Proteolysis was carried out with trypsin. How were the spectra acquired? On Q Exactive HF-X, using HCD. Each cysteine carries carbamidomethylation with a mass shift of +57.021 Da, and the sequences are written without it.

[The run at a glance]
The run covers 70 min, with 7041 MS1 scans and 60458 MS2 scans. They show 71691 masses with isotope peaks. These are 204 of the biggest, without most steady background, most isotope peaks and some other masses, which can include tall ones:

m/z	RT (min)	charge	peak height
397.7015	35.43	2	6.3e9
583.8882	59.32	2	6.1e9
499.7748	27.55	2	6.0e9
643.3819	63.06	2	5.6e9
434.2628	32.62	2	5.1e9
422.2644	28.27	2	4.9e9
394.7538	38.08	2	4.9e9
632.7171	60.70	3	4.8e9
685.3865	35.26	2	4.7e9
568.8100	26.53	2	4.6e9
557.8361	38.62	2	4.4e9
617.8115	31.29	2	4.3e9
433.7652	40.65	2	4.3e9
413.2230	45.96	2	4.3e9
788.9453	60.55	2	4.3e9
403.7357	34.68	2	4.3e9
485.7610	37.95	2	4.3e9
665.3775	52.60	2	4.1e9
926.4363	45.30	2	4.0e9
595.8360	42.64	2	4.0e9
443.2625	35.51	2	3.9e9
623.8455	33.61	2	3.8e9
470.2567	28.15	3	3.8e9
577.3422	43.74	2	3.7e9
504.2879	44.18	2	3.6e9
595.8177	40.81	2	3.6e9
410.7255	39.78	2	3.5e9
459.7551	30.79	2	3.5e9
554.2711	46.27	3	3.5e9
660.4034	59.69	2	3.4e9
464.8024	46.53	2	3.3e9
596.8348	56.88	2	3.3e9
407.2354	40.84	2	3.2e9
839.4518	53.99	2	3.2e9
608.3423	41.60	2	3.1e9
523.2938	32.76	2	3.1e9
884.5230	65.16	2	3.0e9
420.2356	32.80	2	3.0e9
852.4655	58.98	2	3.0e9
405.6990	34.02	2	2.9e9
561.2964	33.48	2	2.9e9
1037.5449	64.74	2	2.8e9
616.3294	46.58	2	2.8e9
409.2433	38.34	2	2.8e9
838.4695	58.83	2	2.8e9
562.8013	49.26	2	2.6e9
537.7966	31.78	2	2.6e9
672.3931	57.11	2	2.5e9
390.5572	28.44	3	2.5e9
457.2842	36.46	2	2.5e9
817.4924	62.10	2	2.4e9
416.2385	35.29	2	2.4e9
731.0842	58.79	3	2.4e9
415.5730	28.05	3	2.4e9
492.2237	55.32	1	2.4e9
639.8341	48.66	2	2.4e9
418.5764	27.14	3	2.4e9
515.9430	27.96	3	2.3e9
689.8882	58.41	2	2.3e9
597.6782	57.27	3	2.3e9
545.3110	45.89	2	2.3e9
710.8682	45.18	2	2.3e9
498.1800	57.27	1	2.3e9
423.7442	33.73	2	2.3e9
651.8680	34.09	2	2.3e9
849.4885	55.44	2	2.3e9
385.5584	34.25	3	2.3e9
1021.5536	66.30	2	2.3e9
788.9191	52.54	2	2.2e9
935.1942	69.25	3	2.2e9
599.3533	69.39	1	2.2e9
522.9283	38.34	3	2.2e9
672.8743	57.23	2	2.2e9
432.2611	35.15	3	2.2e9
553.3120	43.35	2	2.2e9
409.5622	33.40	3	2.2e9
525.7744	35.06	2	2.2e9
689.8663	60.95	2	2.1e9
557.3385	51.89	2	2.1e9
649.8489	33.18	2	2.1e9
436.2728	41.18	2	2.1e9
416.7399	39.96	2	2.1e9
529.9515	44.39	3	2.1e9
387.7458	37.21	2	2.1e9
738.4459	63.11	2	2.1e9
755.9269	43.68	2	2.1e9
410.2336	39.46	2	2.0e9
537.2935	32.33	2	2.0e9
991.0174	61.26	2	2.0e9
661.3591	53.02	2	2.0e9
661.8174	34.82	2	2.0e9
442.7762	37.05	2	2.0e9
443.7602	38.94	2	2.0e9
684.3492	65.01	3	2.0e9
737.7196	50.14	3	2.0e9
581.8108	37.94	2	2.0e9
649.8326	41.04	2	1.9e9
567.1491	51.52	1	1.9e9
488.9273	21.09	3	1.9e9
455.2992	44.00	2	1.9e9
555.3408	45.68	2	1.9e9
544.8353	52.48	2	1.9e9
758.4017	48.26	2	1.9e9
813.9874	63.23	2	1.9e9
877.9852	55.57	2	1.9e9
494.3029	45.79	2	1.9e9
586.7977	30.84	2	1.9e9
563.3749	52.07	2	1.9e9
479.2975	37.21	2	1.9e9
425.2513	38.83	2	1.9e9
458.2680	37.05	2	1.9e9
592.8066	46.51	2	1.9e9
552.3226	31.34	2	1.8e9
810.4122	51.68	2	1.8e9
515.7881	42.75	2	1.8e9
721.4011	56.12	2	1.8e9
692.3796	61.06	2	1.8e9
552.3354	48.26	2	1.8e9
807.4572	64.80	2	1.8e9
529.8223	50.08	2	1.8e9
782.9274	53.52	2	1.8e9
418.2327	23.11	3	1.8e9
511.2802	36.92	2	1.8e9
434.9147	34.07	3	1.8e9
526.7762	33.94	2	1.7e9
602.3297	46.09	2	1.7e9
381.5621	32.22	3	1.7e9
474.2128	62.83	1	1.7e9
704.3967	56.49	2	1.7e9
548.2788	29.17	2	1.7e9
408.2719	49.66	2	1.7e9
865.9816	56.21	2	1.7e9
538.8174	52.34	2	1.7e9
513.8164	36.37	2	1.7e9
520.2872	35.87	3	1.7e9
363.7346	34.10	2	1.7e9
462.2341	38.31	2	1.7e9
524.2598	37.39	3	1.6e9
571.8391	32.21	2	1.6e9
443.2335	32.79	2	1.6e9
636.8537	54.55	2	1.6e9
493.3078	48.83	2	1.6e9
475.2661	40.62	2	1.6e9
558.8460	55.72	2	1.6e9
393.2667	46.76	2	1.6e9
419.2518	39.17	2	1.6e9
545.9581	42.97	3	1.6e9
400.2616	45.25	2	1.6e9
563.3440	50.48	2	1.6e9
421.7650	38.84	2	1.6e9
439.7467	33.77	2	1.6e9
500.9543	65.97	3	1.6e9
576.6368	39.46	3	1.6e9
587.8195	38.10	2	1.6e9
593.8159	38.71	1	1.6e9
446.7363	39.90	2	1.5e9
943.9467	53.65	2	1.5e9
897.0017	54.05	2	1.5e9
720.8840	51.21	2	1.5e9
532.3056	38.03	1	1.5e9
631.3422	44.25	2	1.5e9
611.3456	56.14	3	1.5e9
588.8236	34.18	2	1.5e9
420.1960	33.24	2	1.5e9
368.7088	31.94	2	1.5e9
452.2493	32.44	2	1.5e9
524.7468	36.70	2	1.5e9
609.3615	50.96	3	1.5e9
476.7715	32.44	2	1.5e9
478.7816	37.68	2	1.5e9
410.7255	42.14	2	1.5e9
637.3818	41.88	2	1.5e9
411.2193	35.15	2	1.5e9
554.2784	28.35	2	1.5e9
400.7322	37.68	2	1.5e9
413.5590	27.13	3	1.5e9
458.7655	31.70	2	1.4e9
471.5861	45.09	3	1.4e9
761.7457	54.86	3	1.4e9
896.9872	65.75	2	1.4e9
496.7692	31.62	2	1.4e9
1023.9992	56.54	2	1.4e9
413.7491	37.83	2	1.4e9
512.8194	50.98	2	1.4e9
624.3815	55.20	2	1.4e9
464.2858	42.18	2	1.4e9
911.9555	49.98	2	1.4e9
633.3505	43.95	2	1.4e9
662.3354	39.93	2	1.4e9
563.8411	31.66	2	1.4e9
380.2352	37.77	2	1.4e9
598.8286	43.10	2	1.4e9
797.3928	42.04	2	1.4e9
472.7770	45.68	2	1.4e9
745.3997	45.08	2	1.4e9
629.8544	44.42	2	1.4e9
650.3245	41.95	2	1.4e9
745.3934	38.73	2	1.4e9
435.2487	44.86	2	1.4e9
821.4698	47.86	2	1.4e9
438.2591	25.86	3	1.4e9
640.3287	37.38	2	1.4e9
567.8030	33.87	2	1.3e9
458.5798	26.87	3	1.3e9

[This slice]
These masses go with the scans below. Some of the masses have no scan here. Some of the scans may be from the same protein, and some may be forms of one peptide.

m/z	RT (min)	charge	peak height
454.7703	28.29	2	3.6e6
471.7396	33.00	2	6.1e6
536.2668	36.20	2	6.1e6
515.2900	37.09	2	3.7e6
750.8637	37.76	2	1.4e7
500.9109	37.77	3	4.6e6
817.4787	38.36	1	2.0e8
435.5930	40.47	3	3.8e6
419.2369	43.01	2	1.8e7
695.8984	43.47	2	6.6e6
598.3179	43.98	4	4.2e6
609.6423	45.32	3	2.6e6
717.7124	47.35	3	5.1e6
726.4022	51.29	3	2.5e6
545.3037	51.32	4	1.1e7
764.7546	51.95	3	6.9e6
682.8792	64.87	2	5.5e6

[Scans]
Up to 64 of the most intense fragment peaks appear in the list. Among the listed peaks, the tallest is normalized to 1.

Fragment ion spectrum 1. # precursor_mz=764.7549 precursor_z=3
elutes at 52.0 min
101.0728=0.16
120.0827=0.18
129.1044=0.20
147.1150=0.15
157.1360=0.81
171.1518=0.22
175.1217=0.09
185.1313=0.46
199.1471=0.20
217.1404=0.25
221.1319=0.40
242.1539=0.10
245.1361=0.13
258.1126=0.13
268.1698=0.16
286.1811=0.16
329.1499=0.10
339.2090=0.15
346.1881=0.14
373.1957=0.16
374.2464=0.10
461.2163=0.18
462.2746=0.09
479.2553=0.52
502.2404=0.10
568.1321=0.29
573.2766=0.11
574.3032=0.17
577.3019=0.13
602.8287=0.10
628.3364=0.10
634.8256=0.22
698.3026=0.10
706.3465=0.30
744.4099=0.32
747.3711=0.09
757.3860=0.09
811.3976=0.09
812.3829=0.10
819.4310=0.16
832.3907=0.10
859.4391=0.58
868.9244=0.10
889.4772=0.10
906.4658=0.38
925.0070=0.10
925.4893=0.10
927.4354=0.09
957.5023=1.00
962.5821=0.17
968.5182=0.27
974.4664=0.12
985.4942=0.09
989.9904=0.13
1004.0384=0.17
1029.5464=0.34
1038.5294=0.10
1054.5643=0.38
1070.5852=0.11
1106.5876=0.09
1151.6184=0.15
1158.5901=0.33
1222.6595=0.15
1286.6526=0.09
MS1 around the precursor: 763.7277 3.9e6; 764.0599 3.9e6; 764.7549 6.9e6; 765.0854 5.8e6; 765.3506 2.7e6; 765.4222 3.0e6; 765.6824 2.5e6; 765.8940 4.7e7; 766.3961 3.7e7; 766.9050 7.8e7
Putative IDs:
#1 ALTASAGIEHGTLIPDEELNIK, 90%
From: Penicillin-binding transpeptidase domain-containing protein (BTBSAS_150067, A0A1D2KUQ2)
Matched peaks: y1-H2O 129.1044, y1 147.1150, a2 157.1360, b2 185.1313, int. AGI 242.1539, b3-H2O 268.1698, b3 286.1811, b4-H2O 339.2090, y3 374.2464, y8(2+) 479.2553, b13-H2O(2+) 602.8287, y16(2+) 889.4772, y17(2+) 925.0070, y8 957.5023, y18(2+) 968.5182, y19(2+) 1004.0384, y20(2+) 1054.5643, y9 1070.5852, b13 1222.6595
Probably co-isolated: KAEDAIELDTTSLSIEDVSTR/3 at m/z 765.06, with y1 175.1217, y4 462.2746, y5 577.3019, b6 628.3364, y6 706.3465, b7 757.3860, y7 819.4310, y8 906.4658, b9 985.4942, y10 1106.5876

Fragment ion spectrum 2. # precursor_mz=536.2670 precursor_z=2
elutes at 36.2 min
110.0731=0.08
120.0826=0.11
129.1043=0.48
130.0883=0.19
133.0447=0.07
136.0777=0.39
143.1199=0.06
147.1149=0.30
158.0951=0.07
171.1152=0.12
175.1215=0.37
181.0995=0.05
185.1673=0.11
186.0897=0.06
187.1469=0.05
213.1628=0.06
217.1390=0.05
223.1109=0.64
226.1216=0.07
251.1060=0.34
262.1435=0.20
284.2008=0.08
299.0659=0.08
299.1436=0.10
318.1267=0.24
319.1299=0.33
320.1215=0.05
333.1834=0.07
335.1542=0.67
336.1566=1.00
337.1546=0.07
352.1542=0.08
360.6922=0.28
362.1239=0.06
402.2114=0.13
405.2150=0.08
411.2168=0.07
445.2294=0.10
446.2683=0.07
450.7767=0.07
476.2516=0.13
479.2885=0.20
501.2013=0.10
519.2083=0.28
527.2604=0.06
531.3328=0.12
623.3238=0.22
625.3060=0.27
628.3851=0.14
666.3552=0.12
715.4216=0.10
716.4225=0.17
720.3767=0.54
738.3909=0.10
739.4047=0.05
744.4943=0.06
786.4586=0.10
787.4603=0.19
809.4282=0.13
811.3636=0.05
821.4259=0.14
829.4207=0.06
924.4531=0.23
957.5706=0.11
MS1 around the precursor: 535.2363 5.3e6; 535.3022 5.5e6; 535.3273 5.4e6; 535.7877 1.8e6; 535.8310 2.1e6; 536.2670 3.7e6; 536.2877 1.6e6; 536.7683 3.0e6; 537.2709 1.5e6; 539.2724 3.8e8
Putative IDs:
#1 SYTPFANSGK, 99%
From: Penicillin-binding transpeptidase domain-containing protein (BTBSAS_150067, A0A1D2KUQ2)
Matched peaks: imm. F 120.0826, y1-H2O 129.1043, y1-NH3 130.0883, imm. Y 136.0777, y1 147.1149, a2 223.1109, b2 251.1060, b3 352.1542, y7(2+) 360.6922, y8-H2O(2+) 402.2114, y4 405.2150, y8(2+) 411.2168, y5 476.2516, parent-H2O(2+) 527.2604, y6 623.3238, y7 720.3767, y8 821.4259

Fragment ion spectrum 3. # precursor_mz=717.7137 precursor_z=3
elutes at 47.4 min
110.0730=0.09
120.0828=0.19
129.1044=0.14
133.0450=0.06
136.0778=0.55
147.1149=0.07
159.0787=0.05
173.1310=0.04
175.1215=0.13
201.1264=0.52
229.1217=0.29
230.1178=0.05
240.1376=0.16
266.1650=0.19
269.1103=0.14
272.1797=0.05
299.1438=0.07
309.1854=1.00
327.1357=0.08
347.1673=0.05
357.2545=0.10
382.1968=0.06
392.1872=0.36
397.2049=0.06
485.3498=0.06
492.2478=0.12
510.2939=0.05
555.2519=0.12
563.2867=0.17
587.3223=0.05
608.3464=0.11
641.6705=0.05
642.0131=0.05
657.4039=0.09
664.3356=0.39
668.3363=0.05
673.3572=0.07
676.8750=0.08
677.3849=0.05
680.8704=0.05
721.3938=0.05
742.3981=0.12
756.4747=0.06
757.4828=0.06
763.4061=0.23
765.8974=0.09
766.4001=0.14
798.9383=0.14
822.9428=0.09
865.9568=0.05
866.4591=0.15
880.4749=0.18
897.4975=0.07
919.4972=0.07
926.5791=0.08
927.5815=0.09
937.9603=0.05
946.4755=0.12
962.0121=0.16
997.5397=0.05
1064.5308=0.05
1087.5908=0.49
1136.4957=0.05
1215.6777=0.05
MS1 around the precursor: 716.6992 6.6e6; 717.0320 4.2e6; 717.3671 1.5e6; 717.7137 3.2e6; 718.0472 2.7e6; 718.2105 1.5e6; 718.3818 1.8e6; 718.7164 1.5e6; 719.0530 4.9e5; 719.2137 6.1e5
Putative IDs:
#1 DLYYIMHKPAGVVTATTDR, 99%
From: Pseudouridine synthase (BTBSAS_80008, A0A1D2L4C4)
Matched peaks: imm. H 110.0730, imm. Y 136.0778, y1 175.1215, a2 201.1264, b2 229.1217, int. HK 266.1650, int. MH 269.1103, int. YY-CO 299.1438, int. YY 327.1357, int. IMH 382.1968, b3 392.1872, int. MHK 397.2049, y4 492.2478, int. IMHK 510.2939, b4 555.2519, y5 563.2867, y16(3+) 587.3223, y12(2+) 608.3464, y17(3+) 641.6705, y6 664.3356, b5 668.3363, y13(2+) 676.8750, y14(2+) 742.3981, y7 763.4061, y15(2+) 798.9383, y16(2+) 880.4749, y9 919.4972, y17(2+) 962.0121, b8 1064.5308, y11 1087.5908, y12 1215.6777
Probably co-isolated: GTVCSLGDNDAMGLVGDKPLK/3 at m/z 716.36, with y1 147.1149, b2 159.0787, y3 357.2545, y4 485.3498, y6 657.4039, y7 756.4747, y9 926.5791

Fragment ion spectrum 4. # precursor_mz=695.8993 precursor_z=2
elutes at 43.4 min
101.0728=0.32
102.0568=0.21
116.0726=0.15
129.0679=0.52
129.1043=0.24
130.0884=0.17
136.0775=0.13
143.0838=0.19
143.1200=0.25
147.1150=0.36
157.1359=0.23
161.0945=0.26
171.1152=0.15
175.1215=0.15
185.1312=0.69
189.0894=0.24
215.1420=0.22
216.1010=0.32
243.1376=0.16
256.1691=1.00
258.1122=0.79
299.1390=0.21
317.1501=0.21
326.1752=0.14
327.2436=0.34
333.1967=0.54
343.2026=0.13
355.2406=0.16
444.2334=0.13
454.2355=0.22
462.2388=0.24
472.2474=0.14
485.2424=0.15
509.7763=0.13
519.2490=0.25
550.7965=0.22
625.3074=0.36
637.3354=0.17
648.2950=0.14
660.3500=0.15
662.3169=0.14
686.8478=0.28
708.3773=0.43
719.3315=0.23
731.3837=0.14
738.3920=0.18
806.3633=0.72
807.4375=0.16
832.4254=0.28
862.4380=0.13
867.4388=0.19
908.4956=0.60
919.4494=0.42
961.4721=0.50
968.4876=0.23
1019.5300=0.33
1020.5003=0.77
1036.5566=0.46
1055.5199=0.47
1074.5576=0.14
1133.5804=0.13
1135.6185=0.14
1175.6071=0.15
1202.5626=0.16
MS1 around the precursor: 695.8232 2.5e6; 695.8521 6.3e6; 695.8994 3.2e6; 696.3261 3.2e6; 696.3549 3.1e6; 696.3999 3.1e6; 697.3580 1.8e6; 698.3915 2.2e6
Putative IDs:
#1 LAAVQTVANNYVK, 99%
From: Penicillin-binding transpeptidase domain-containing protein (BTBSAS_150067, A0A1D2KUQ2)
Matched peaks: imm. Q 101.0728, y1-H2O 129.1043, y1-NH3 130.0884, imm. Y 136.0775, y1 147.1150, a2 157.1359, b2 185.1312, b3 256.1691, a4 327.2436, b4 355.2406, y9-H2O(2+) 509.7763, y5 637.3354, y6 708.3773, y8 908.4956, y9-NH3 1019.5300, y9 1036.5566, y10 1135.6185
Probably co-isolated: GAEITISAEGADEK/2 at m/z 695.85, with b2 129.0679, b3 258.1122, b5 472.2474, y5 519.2490, y6 648.2950, y7 719.3315, y8 806.3633, y9 919.4494, y10 1020.5003, y11 1133.5804

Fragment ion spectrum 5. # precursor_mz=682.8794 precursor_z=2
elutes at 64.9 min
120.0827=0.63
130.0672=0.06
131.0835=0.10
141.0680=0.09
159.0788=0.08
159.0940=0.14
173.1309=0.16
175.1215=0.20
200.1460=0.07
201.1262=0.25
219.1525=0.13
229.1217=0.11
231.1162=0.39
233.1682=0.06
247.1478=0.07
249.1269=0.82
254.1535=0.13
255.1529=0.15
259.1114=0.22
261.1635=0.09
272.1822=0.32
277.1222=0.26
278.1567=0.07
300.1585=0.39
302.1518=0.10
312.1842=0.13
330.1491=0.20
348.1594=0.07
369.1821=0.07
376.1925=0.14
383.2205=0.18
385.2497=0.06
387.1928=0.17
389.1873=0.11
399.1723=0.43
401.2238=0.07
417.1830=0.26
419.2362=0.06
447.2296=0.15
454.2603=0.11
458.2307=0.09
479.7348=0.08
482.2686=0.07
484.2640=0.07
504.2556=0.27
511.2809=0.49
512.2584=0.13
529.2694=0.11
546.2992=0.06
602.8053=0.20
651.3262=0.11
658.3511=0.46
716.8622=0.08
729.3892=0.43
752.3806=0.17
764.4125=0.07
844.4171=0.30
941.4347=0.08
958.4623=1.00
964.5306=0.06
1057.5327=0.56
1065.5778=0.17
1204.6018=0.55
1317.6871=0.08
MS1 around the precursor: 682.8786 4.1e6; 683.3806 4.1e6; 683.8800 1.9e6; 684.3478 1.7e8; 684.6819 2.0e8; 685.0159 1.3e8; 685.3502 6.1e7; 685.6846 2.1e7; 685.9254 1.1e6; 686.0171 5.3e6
Putative IDs:
#1 WLTSLIFPEMK, 90%
From: Penicillin-binding transpeptidase domain-containing protein (BTBSAS_150067, A0A1D2KUQ2)
Matched peaks: imm. F 120.0827, imm. W 159.0940, a2 272.1822, y2 278.1567, y3-H2O 389.1873, b3 401.2238, y4 504.2556, y5 651.3262, y6 764.4125, y8 964.5306, y9 1065.5778

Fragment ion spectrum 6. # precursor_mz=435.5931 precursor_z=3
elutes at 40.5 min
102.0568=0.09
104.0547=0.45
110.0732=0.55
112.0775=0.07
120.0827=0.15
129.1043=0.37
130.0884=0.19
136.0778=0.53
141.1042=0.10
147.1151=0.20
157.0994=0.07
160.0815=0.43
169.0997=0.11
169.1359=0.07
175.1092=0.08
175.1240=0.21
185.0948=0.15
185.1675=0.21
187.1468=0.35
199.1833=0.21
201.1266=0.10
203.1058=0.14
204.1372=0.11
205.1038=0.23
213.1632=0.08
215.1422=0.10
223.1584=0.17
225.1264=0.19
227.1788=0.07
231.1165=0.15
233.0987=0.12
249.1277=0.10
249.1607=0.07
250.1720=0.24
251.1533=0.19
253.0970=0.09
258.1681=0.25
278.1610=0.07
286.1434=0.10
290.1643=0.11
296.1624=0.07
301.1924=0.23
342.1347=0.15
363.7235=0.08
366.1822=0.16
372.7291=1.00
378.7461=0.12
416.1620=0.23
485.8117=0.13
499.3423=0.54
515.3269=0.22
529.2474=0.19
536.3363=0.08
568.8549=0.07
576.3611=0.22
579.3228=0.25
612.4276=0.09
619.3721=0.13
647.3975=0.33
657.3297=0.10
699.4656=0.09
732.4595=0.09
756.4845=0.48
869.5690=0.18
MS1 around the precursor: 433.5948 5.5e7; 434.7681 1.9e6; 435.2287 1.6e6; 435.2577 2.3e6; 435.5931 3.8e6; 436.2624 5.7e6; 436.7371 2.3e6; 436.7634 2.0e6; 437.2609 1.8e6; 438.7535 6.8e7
Putative IDs:
#1 MTTTLGSLPVKR as its M+1 isotope, 99%
From: Penicillin-binding transpeptidase domain-containing protein (BTBSAS_150067, A0A1D2KUQ2)
Matched peaks: imm. M 104.0547, y1 175.1240, a2 205.1038, b2 233.0987, y4(2+) 250.1720, y7(2+) 378.7461, y9(2+) 485.8117, y4 499.3423, y10(2+) 536.3363, y5 612.4276, y6 699.4656, y7 756.4845, y8 869.5690

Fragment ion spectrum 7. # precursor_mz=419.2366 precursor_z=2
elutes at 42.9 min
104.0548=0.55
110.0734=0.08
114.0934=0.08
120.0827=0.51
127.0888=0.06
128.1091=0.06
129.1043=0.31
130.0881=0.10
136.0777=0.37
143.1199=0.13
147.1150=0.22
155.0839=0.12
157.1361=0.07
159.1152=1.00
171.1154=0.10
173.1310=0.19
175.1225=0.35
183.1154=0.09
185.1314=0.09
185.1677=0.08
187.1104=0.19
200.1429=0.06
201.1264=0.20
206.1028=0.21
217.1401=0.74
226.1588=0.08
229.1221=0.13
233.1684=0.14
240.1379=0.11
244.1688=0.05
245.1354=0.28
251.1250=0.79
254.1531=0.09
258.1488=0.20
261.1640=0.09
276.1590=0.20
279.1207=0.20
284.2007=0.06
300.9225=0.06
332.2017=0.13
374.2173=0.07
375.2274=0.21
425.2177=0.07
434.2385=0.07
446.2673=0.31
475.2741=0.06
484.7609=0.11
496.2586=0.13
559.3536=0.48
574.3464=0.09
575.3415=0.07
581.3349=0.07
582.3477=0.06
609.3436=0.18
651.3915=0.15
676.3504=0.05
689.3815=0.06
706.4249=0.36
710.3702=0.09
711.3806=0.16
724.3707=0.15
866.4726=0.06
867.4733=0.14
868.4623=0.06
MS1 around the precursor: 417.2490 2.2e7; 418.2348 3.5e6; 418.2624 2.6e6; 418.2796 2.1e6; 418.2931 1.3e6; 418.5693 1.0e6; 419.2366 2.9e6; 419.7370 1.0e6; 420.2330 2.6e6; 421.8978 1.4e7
Putative IDs:
#1 MFIAVEK, 99%
From: Pseudouridine synthase (BTBSAS_80008, A0A1D2L4C4)
Matched peaks: imm. M 104.0548, imm. F 120.0827, y1-H2O 129.1043, y1-NH3 130.0881, y1 147.1150, a2 251.1250, y2-H2O 258.1488, y2 276.1590, b2 279.1207, int. IAV 284.2007, int. FIA 332.2017, y3 375.2274, y4 446.2673, y5 559.3536, y6 706.4249

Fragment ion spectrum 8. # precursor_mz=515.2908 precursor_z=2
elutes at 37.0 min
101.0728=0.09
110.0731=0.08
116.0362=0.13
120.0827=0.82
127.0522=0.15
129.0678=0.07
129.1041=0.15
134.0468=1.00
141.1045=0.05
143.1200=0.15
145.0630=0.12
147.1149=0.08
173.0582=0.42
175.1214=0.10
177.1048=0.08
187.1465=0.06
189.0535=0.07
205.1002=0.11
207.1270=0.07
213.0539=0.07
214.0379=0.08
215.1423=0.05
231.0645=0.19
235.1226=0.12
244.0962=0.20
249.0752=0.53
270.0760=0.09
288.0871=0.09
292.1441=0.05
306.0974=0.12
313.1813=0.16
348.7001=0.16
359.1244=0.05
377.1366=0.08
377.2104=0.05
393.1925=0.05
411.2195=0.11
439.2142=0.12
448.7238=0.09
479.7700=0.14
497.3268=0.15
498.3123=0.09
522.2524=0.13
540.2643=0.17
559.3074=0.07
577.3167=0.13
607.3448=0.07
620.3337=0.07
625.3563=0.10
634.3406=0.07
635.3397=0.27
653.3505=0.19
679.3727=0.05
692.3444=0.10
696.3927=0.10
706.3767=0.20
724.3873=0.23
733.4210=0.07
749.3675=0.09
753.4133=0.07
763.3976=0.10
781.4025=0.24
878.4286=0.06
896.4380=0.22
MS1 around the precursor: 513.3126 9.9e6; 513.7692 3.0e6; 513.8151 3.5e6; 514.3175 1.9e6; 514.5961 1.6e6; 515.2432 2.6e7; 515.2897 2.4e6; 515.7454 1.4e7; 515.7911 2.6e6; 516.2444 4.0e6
Putative IDs:
#1 APQLSTDGLK, 50%
From: Penicillin-binding transpeptidase domain-containing protein (BTBSAS_150067, A0A1D2KUQ2), if the peptide is right
Matched peaks: a2 141.1045, y1 147.1149, y9(2+) 479.7700, y6 620.3337, y7 733.4210

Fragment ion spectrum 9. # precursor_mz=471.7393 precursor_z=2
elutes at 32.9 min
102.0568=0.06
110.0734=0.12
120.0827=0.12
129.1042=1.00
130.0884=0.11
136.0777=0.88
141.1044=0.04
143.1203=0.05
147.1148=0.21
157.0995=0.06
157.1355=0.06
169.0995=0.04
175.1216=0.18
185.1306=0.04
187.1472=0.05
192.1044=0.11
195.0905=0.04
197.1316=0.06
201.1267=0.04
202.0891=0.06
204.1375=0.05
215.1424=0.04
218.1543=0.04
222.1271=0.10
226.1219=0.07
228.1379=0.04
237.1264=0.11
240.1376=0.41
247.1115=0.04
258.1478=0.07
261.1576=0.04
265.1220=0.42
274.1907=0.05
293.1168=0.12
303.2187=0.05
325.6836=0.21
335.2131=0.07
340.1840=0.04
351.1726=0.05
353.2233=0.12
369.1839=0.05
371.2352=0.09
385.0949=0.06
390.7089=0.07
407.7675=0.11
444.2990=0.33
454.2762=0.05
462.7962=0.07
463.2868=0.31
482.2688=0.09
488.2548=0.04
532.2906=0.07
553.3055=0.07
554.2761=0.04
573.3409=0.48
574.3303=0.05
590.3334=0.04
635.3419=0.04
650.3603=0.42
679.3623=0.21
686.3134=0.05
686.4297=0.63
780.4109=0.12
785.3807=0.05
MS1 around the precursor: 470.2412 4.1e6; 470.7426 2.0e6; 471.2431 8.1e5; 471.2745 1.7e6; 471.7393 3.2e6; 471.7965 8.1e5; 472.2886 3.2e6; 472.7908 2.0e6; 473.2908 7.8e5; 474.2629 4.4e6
Putative IDs:
#1 YEPASTFK, 95%
From: Penicillin-binding transpeptidase domain-containing protein (BTBSAS_150067, A0A1D2KUQ2)
Matched peaks: imm. E 102.0568, imm. F 120.0827, y1-H2O 129.1042, y1-NH3 130.0884, imm. Y 136.0777, y1 147.1148, a2 265.1220, b2 293.1168, y6(2+) 325.6836, y4 482.2688, y5 553.3055, y6 650.3603

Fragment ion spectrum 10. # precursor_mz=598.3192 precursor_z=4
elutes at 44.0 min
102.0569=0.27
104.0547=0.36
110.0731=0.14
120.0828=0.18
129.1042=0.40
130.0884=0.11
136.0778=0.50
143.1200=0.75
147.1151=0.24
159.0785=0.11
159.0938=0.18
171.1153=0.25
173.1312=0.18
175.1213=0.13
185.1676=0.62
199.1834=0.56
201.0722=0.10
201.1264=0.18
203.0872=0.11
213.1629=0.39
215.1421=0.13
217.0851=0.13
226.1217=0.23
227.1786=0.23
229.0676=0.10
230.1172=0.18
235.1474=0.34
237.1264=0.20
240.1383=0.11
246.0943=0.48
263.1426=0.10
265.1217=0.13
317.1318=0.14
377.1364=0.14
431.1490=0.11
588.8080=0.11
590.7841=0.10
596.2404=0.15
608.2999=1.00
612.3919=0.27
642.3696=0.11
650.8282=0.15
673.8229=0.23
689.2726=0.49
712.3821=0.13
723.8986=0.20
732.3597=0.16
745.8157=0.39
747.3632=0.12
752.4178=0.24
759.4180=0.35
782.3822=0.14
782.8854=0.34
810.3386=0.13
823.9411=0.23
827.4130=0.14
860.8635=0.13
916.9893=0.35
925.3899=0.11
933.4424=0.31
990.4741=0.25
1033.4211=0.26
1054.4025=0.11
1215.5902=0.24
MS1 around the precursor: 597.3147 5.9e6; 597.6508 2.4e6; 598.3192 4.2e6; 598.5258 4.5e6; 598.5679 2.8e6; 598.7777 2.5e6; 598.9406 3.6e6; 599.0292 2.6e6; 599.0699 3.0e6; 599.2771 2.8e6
Putative IDs:
#1 GLSATQWEAYNDADKKPLLNR, 90%
From: Penicillin-binding transpeptidase domain-containing protein (BTBSAS_150067, A0A1D2KUQ2)
Matched peaks: imm. E 102.0569, imm. Y 136.0778, a2 143.1200, imm. W 159.0938, b2 171.1153, y1 175.1213, b3-H2O 240.1383, y5 612.3919, y11(2+) 642.3696, y12(2+) 723.8986, y13(2+) 759.4180, y14(2+) 823.9411, y15(2+) 916.9893
Probably co-isolated: MNMAMPQYDIGHTER/3 at m/z 598.61, with b2 246.0943, b3 377.1364, y6 712.3821, y7 827.4130, y8 990.4741, y10 1215.5902

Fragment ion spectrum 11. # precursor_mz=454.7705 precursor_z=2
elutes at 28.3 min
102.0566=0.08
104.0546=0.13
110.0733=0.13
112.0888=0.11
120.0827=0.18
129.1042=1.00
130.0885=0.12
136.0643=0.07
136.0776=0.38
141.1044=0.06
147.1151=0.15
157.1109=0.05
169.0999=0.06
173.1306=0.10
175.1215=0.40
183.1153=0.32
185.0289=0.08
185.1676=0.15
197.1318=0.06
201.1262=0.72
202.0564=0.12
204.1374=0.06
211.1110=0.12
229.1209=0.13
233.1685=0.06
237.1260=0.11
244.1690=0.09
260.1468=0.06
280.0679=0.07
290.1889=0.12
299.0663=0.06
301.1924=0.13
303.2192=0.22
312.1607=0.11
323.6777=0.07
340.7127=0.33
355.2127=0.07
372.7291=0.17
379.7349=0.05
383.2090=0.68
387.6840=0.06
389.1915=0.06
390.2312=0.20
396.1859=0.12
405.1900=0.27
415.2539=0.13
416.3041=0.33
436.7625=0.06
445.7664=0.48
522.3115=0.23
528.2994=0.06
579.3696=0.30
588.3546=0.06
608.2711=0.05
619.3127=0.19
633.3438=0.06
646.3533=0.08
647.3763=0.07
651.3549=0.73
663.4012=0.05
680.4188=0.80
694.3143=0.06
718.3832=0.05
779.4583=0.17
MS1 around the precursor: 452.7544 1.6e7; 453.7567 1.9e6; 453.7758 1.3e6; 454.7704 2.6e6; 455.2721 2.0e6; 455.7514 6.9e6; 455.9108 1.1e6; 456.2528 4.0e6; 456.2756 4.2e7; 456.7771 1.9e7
Putative IDs:
#1 EVTYLKR, 95%
From: Pseudouridine synthase (BTBSAS_80008, A0A1D2L4C4)
Matched peaks: a1 102.0566, imm. R-NH3 112.0888, imm. Y 136.0776, y1-H2O 157.1109, y1 175.1215, a2 201.1262, b2-H2O 211.1110, b2 229.1209, y4(2+) 290.1889, y2 303.2192, b3-H2O 312.1607, y5(2+) 340.7127, y3 416.3041, parent-H2O(2+) 445.7664, y4 579.3696, y5 680.4188

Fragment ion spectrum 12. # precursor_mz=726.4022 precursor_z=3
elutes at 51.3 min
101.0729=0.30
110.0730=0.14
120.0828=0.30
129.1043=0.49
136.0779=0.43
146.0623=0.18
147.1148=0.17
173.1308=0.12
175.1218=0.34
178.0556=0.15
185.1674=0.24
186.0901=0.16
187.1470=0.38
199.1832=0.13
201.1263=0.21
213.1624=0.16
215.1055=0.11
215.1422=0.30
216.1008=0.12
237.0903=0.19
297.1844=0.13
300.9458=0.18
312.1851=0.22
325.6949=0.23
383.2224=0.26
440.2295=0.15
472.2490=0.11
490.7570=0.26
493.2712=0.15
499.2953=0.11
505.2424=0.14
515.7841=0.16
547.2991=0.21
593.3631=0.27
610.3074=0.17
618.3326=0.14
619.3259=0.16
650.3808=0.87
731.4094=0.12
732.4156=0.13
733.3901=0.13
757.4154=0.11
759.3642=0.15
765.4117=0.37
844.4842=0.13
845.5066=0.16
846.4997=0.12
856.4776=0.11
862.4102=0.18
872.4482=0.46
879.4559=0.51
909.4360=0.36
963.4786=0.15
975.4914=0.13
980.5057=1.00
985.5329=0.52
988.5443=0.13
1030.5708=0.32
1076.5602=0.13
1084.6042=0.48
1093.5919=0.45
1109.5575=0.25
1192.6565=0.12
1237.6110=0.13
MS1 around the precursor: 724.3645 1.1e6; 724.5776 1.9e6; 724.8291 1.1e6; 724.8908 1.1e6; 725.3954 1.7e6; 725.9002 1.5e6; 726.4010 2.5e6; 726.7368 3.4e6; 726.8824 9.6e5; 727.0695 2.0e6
Putative IDs:
#1 LDKDTEGLLVITNDGPLAHR, 99%
From: Pseudouridine synthase (BTBSAS_80008, A0A1D2L4C4)
Matched peaks: imm. H 110.0730, y1 175.1218, int. LV-CO 185.1674, int. IT-CO 187.1470, a2 201.1263, int. LV 213.1624, int. IT 215.1422, int. TN 216.1008, y5(2+) 297.1844, y2 312.1851, y6(2+) 325.6949, y3 383.2224, y8(2+) 440.2295, b4 472.2490, y9(2+) 490.7570, b9(2+) 493.2712, y10(2+) 547.2991, y5 593.3631, y6 650.3808, b7 759.3642, y7 765.4117, b8 872.4482, y8 879.4559, y9-NH3 963.4786, y9 980.5057, b9 985.5329, y10-NH3 1076.5602, b10 1084.6042, y10 1093.5919, y11 1192.6565

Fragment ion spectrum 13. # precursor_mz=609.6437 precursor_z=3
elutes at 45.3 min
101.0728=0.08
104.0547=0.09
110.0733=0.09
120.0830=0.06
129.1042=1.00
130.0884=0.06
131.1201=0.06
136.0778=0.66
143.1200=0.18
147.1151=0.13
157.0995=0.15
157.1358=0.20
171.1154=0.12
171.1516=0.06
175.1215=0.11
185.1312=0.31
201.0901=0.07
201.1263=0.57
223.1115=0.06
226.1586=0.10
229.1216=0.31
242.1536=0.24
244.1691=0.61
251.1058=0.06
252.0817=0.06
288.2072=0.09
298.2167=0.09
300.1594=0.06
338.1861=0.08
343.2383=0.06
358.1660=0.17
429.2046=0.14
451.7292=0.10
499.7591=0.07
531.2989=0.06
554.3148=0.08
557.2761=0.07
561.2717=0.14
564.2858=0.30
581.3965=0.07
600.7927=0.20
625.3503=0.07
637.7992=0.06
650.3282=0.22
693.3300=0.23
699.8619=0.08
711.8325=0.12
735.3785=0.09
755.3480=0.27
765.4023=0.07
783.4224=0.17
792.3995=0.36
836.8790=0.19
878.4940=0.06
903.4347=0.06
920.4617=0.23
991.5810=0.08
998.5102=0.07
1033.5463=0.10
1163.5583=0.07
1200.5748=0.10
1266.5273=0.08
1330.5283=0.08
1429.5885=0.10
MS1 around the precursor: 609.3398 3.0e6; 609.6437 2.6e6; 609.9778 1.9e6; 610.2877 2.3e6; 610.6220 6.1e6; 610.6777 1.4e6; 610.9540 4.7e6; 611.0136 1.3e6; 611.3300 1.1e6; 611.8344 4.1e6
Putative IDs:
#1 DLEAVVSDSQGTAHELR, 99%
From: Penicillin-binding transpeptidase domain-containing protein (BTBSAS_150067, A0A1D2KUQ2)
Matched peaks: imm. Q 101.0728, imm. H 110.0733, y1 175.1215, a2 201.1263, b2 229.1216, y2 288.2072, int. EAV 300.1594, b3 358.1660, b4 429.2046, y9(2+) 499.7591, y4 554.3148, y10(2+) 557.2761, y11(2+) 600.7927, y5 625.3503, y12(2+) 650.3282, y13(2+) 699.8619, y14(2+) 735.3785, y7 783.4224, y9 998.5102, y11 1200.5748

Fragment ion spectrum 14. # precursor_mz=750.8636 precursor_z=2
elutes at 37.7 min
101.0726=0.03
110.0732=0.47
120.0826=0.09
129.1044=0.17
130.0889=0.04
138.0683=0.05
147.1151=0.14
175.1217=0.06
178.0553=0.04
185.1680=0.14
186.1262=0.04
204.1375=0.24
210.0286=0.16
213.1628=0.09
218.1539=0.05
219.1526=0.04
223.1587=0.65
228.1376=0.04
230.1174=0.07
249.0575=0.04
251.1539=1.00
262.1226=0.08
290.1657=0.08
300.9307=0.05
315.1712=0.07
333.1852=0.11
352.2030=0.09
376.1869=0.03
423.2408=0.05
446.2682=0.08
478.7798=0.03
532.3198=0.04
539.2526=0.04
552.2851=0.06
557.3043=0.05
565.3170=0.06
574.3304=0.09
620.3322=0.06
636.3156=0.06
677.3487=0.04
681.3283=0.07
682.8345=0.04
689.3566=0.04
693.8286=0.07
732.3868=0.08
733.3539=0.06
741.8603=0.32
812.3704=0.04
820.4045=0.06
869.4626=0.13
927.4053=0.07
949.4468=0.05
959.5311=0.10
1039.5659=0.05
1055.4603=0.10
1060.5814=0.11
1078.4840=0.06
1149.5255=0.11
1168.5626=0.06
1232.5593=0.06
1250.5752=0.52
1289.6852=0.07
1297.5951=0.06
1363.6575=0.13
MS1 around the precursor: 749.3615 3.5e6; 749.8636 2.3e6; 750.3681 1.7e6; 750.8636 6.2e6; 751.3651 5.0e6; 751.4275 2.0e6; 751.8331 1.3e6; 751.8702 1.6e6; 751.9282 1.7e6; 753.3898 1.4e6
Putative IDs:
#1 HLTAEEMDQLEGK, 99%
From: Pseudouridine synthase (BTBSAS_80008, A0A1D2L4C4)
Matched peaks: imm. Q 101.0726, imm. H 110.0732, y1-H2O 129.1044, y1-NH3 130.0889, y1 147.1151, y2-H2O 186.1262, y2 204.1375, a2 223.1587, b2 251.1539, y3-H2O 315.1712, y3 333.1852, b3 352.2030, b4 423.2408, y4 446.2682, b5 552.2851, y5-NH3 557.3043, y5 574.3304, b6 681.3283, y6 689.3566, parent-H2O(2+) 741.8603, b7 812.3704, y7 820.4045, b8 927.4053, y8 949.4468, b9 1055.4603, y9 1078.4840, y10 1149.5255, y11-H2O 1232.5593, y11 1250.5752, b11 1297.5951, y12 1363.6575
Probably co-isolated: VITQTGEQLGVQTK/2 at m/z 751.43, with b2 213.1628, y5 532.3198, y9 959.5311, y10 1060.5814, y12 1289.6852

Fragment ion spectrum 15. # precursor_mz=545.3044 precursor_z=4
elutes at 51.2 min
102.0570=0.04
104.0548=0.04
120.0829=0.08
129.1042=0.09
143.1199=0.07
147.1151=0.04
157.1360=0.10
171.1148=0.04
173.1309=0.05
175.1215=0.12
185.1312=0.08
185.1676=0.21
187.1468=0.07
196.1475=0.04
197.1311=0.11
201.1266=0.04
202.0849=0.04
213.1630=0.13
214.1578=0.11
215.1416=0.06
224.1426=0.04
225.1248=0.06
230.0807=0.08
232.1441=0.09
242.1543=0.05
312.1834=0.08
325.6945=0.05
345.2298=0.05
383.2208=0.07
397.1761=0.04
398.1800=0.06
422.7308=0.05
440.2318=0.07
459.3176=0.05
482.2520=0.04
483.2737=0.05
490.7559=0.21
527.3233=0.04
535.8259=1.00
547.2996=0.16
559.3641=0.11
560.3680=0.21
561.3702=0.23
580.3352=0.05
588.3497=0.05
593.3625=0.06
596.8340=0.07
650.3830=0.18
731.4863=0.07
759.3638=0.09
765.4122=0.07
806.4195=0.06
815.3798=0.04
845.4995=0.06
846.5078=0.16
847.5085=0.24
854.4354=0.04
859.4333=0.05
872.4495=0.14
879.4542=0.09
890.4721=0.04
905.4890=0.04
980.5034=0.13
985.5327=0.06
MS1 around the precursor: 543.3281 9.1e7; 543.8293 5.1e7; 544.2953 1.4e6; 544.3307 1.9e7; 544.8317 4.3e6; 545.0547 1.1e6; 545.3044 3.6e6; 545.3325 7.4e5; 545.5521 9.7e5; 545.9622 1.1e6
Putative IDs:
#1 LDKDTEGLLVITNDGPLAHR as its M+1 isotope, 99%
From: Pseudouridine synthase (BTBSAS_80008, A0A1D2L4C4)
Matched peaks: imm. E 102.0570, y1 175.1215, a2 201.1266, y2 312.1834, y6(2+) 325.6945, y3 383.2208, y8(2+) 440.2318, y9(2+) 490.7559, y10(2+) 547.2996, y5 593.3625, y11(2+) 596.8340, y6 650.3830, b7 759.3638, y7 765.4122, b8-H2O 854.4354, b8 872.4495, y8 879.4542, y9 980.5034, b9 985.5327

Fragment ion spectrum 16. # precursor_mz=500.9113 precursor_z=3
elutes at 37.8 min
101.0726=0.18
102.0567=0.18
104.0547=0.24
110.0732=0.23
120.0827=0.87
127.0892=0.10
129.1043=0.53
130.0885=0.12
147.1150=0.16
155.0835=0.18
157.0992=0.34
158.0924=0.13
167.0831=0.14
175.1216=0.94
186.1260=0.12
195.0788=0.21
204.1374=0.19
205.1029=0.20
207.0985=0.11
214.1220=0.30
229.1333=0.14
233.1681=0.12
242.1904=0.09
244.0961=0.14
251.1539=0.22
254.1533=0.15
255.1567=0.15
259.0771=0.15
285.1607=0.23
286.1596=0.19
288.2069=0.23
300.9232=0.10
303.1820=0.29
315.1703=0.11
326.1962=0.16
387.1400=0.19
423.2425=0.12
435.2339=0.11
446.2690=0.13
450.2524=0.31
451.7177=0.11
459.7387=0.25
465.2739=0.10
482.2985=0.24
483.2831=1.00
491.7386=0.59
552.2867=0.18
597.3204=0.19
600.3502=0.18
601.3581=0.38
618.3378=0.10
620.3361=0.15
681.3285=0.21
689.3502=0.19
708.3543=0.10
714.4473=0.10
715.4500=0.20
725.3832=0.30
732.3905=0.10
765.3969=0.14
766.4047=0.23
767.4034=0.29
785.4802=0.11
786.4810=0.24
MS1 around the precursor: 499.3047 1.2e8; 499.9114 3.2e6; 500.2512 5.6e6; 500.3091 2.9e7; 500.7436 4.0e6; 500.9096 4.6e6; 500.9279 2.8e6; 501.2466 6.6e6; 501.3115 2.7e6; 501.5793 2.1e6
Same neutral mass as scan 14, in a different charge state and at about the same time. Shared peaks include that scan's b2, b4, b5, b6, y1, y2, y4 and y6.
Putative IDs:
#1 HLTAEEMDQLEGK, 90%
From: Pseudouridine synthase (BTBSAS_80008, A0A1D2L4C4)
Matched peaks: imm. Q 101.0726, imm. E 102.0567, imm. M 104.0547, imm. H 110.0732, y1-H2O 129.1043, y1-NH3 130.0885, y1 147.1150, y2-H2O 186.1260, y2 204.1374, b2 251.1539, y3-H2O 315.1703, b4 423.2425, y4 446.2690, b5 552.2867, b6 681.3285, y6 689.3502

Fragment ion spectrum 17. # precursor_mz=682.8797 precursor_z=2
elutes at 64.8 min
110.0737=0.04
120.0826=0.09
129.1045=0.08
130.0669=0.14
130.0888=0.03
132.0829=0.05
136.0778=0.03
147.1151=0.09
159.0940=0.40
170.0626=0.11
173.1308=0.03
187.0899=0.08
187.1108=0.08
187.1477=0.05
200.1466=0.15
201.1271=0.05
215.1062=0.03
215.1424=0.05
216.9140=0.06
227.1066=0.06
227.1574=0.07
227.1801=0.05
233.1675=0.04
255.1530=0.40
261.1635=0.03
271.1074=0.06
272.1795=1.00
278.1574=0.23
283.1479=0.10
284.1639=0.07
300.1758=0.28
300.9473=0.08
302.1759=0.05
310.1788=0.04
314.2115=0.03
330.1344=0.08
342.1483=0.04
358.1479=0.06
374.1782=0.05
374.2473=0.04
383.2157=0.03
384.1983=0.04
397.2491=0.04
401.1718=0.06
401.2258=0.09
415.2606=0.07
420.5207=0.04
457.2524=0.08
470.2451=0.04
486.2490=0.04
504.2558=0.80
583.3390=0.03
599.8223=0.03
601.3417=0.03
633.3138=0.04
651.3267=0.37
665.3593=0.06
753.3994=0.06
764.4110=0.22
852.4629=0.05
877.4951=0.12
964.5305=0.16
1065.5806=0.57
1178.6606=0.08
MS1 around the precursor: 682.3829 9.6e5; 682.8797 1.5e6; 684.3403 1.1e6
Same precursor as scan 5 and at about the same time. The peaks in common include that scan's b3, y2, y4, y5, y6, y8 and y9.
Putative IDs:
#1 WLTSLIFPEMK, 99%
From: Penicillin-binding transpeptidase domain-containing protein (BTBSAS_150067, A0A1D2KUQ2)
Matched peaks: imm. F 120.0826, y1-H2O 129.1045, y1-NH3 130.0888, y1 147.1151, imm. W 159.0940, int. SL-CO 173.1308, int. LT-CO 187.1477, int. SL 201.1271, int. LT 215.1424, int. PE 227.1066, int. LI 227.1801, int. IF-CO 233.1675, int. IF 261.1635, a2 272.1795, y2 278.1574, int. LTS-H2O 284.1639, b2 300.1758, int. LTS 302.1759, int. SLI 314.2115, int. PEM 358.1479, int. FPE 374.1782, int. LIF 374.2473, b3-H2O 383.2157, b3 401.2258, int. LTSL 415.2606, b4-H2O 470.2451, y4-H2O 486.2490, y4 504.2558, b5 601.3417, y5-H2O 633.3138, y5 651.3267, y6 764.4110, y7 877.4951, y8 964.5305, y9 1065.5806, y10 1178.6606

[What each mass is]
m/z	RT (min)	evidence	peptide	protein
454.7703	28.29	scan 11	EVTYLKR	Pseudouridine synthase (A0A1D2L4C4)
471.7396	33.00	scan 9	YEPASTFK	Penicillin-binding transpeptidase domain-containing protein (A0A1D2KUQ2)
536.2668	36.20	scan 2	SYTPFANSGK	Penicillin-binding transpeptidase domain-containing protein (A0A1D2KUQ2)
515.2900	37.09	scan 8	APQLSTDGLK (uncertain)	Penicillin-binding transpeptidase domain-containing protein (A0A1D2KUQ2), if the peptide is right
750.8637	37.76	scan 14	HLTAEEMDQLEGK	Pseudouridine synthase (A0A1D2L4C4)
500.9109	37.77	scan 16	HLTAEEMDQLEGK	Pseudouridine synthase (A0A1D2L4C4)
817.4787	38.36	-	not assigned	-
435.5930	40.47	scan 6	MTTTLGSLPVKR as its M+1 isotope	Penicillin-binding transpeptidase domain-containing protein (A0A1D2KUQ2)
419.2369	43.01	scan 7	MFIAVEK	Pseudouridine synthase (A0A1D2L4C4)
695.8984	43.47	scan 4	LAAVQTVANNYVK	Penicillin-binding transpeptidase domain-containing protein (A0A1D2KUQ2)
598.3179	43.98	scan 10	GLSATQWEAYNDADKKPLLNR	Penicillin-binding transpeptidase domain-containing protein (A0A1D2KUQ2)
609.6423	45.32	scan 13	DLEAVVSDSQGTAHELR	Penicillin-binding transpeptidase domain-containing protein (A0A1D2KUQ2)
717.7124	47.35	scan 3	DLYYIMHKPAGVVTATTDR	Pseudouridine synthase (A0A1D2L4C4)
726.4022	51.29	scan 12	LDKDTEGLLVITNDGPLAHR	Pseudouridine synthase (A0A1D2L4C4)
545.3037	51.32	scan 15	LDKDTEGLLVITNDGPLAHR as its M+1 isotope	Pseudouridine synthase (A0A1D2L4C4)
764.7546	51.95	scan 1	ALTASAGIEHGTLIPDEELNIK	Penicillin-binding transpeptidase domain-containing protein (A0A1D2KUQ2)
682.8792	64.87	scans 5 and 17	WLTSLIFPEMK	Penicillin-binding transpeptidase domain-containing protein (A0A1D2KUQ2)

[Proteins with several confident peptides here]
- Scans 1, 2, 4, 5, 6, 9, 10, 13 and 17: 8 peptides of Penicillin-binding transpeptidase domain-containing protein (BTBSAS_150067, A0A1D2KUQ2). These scans cover residues 38-50, 119-130, 146-156, 320-340, 345-374, 479-488 and 518-534 of its 604 residues. Scan 8 may belong here too.
- Scans 3, 7, 11, 12, 14, 15 and 16: 5 peptides of Pseudouridine synthase (BTBSAS_80008, A0A1D2L4C4). These scans cover residues 61-79, 103-122, 194-207 and 226-238 of its 238 residues.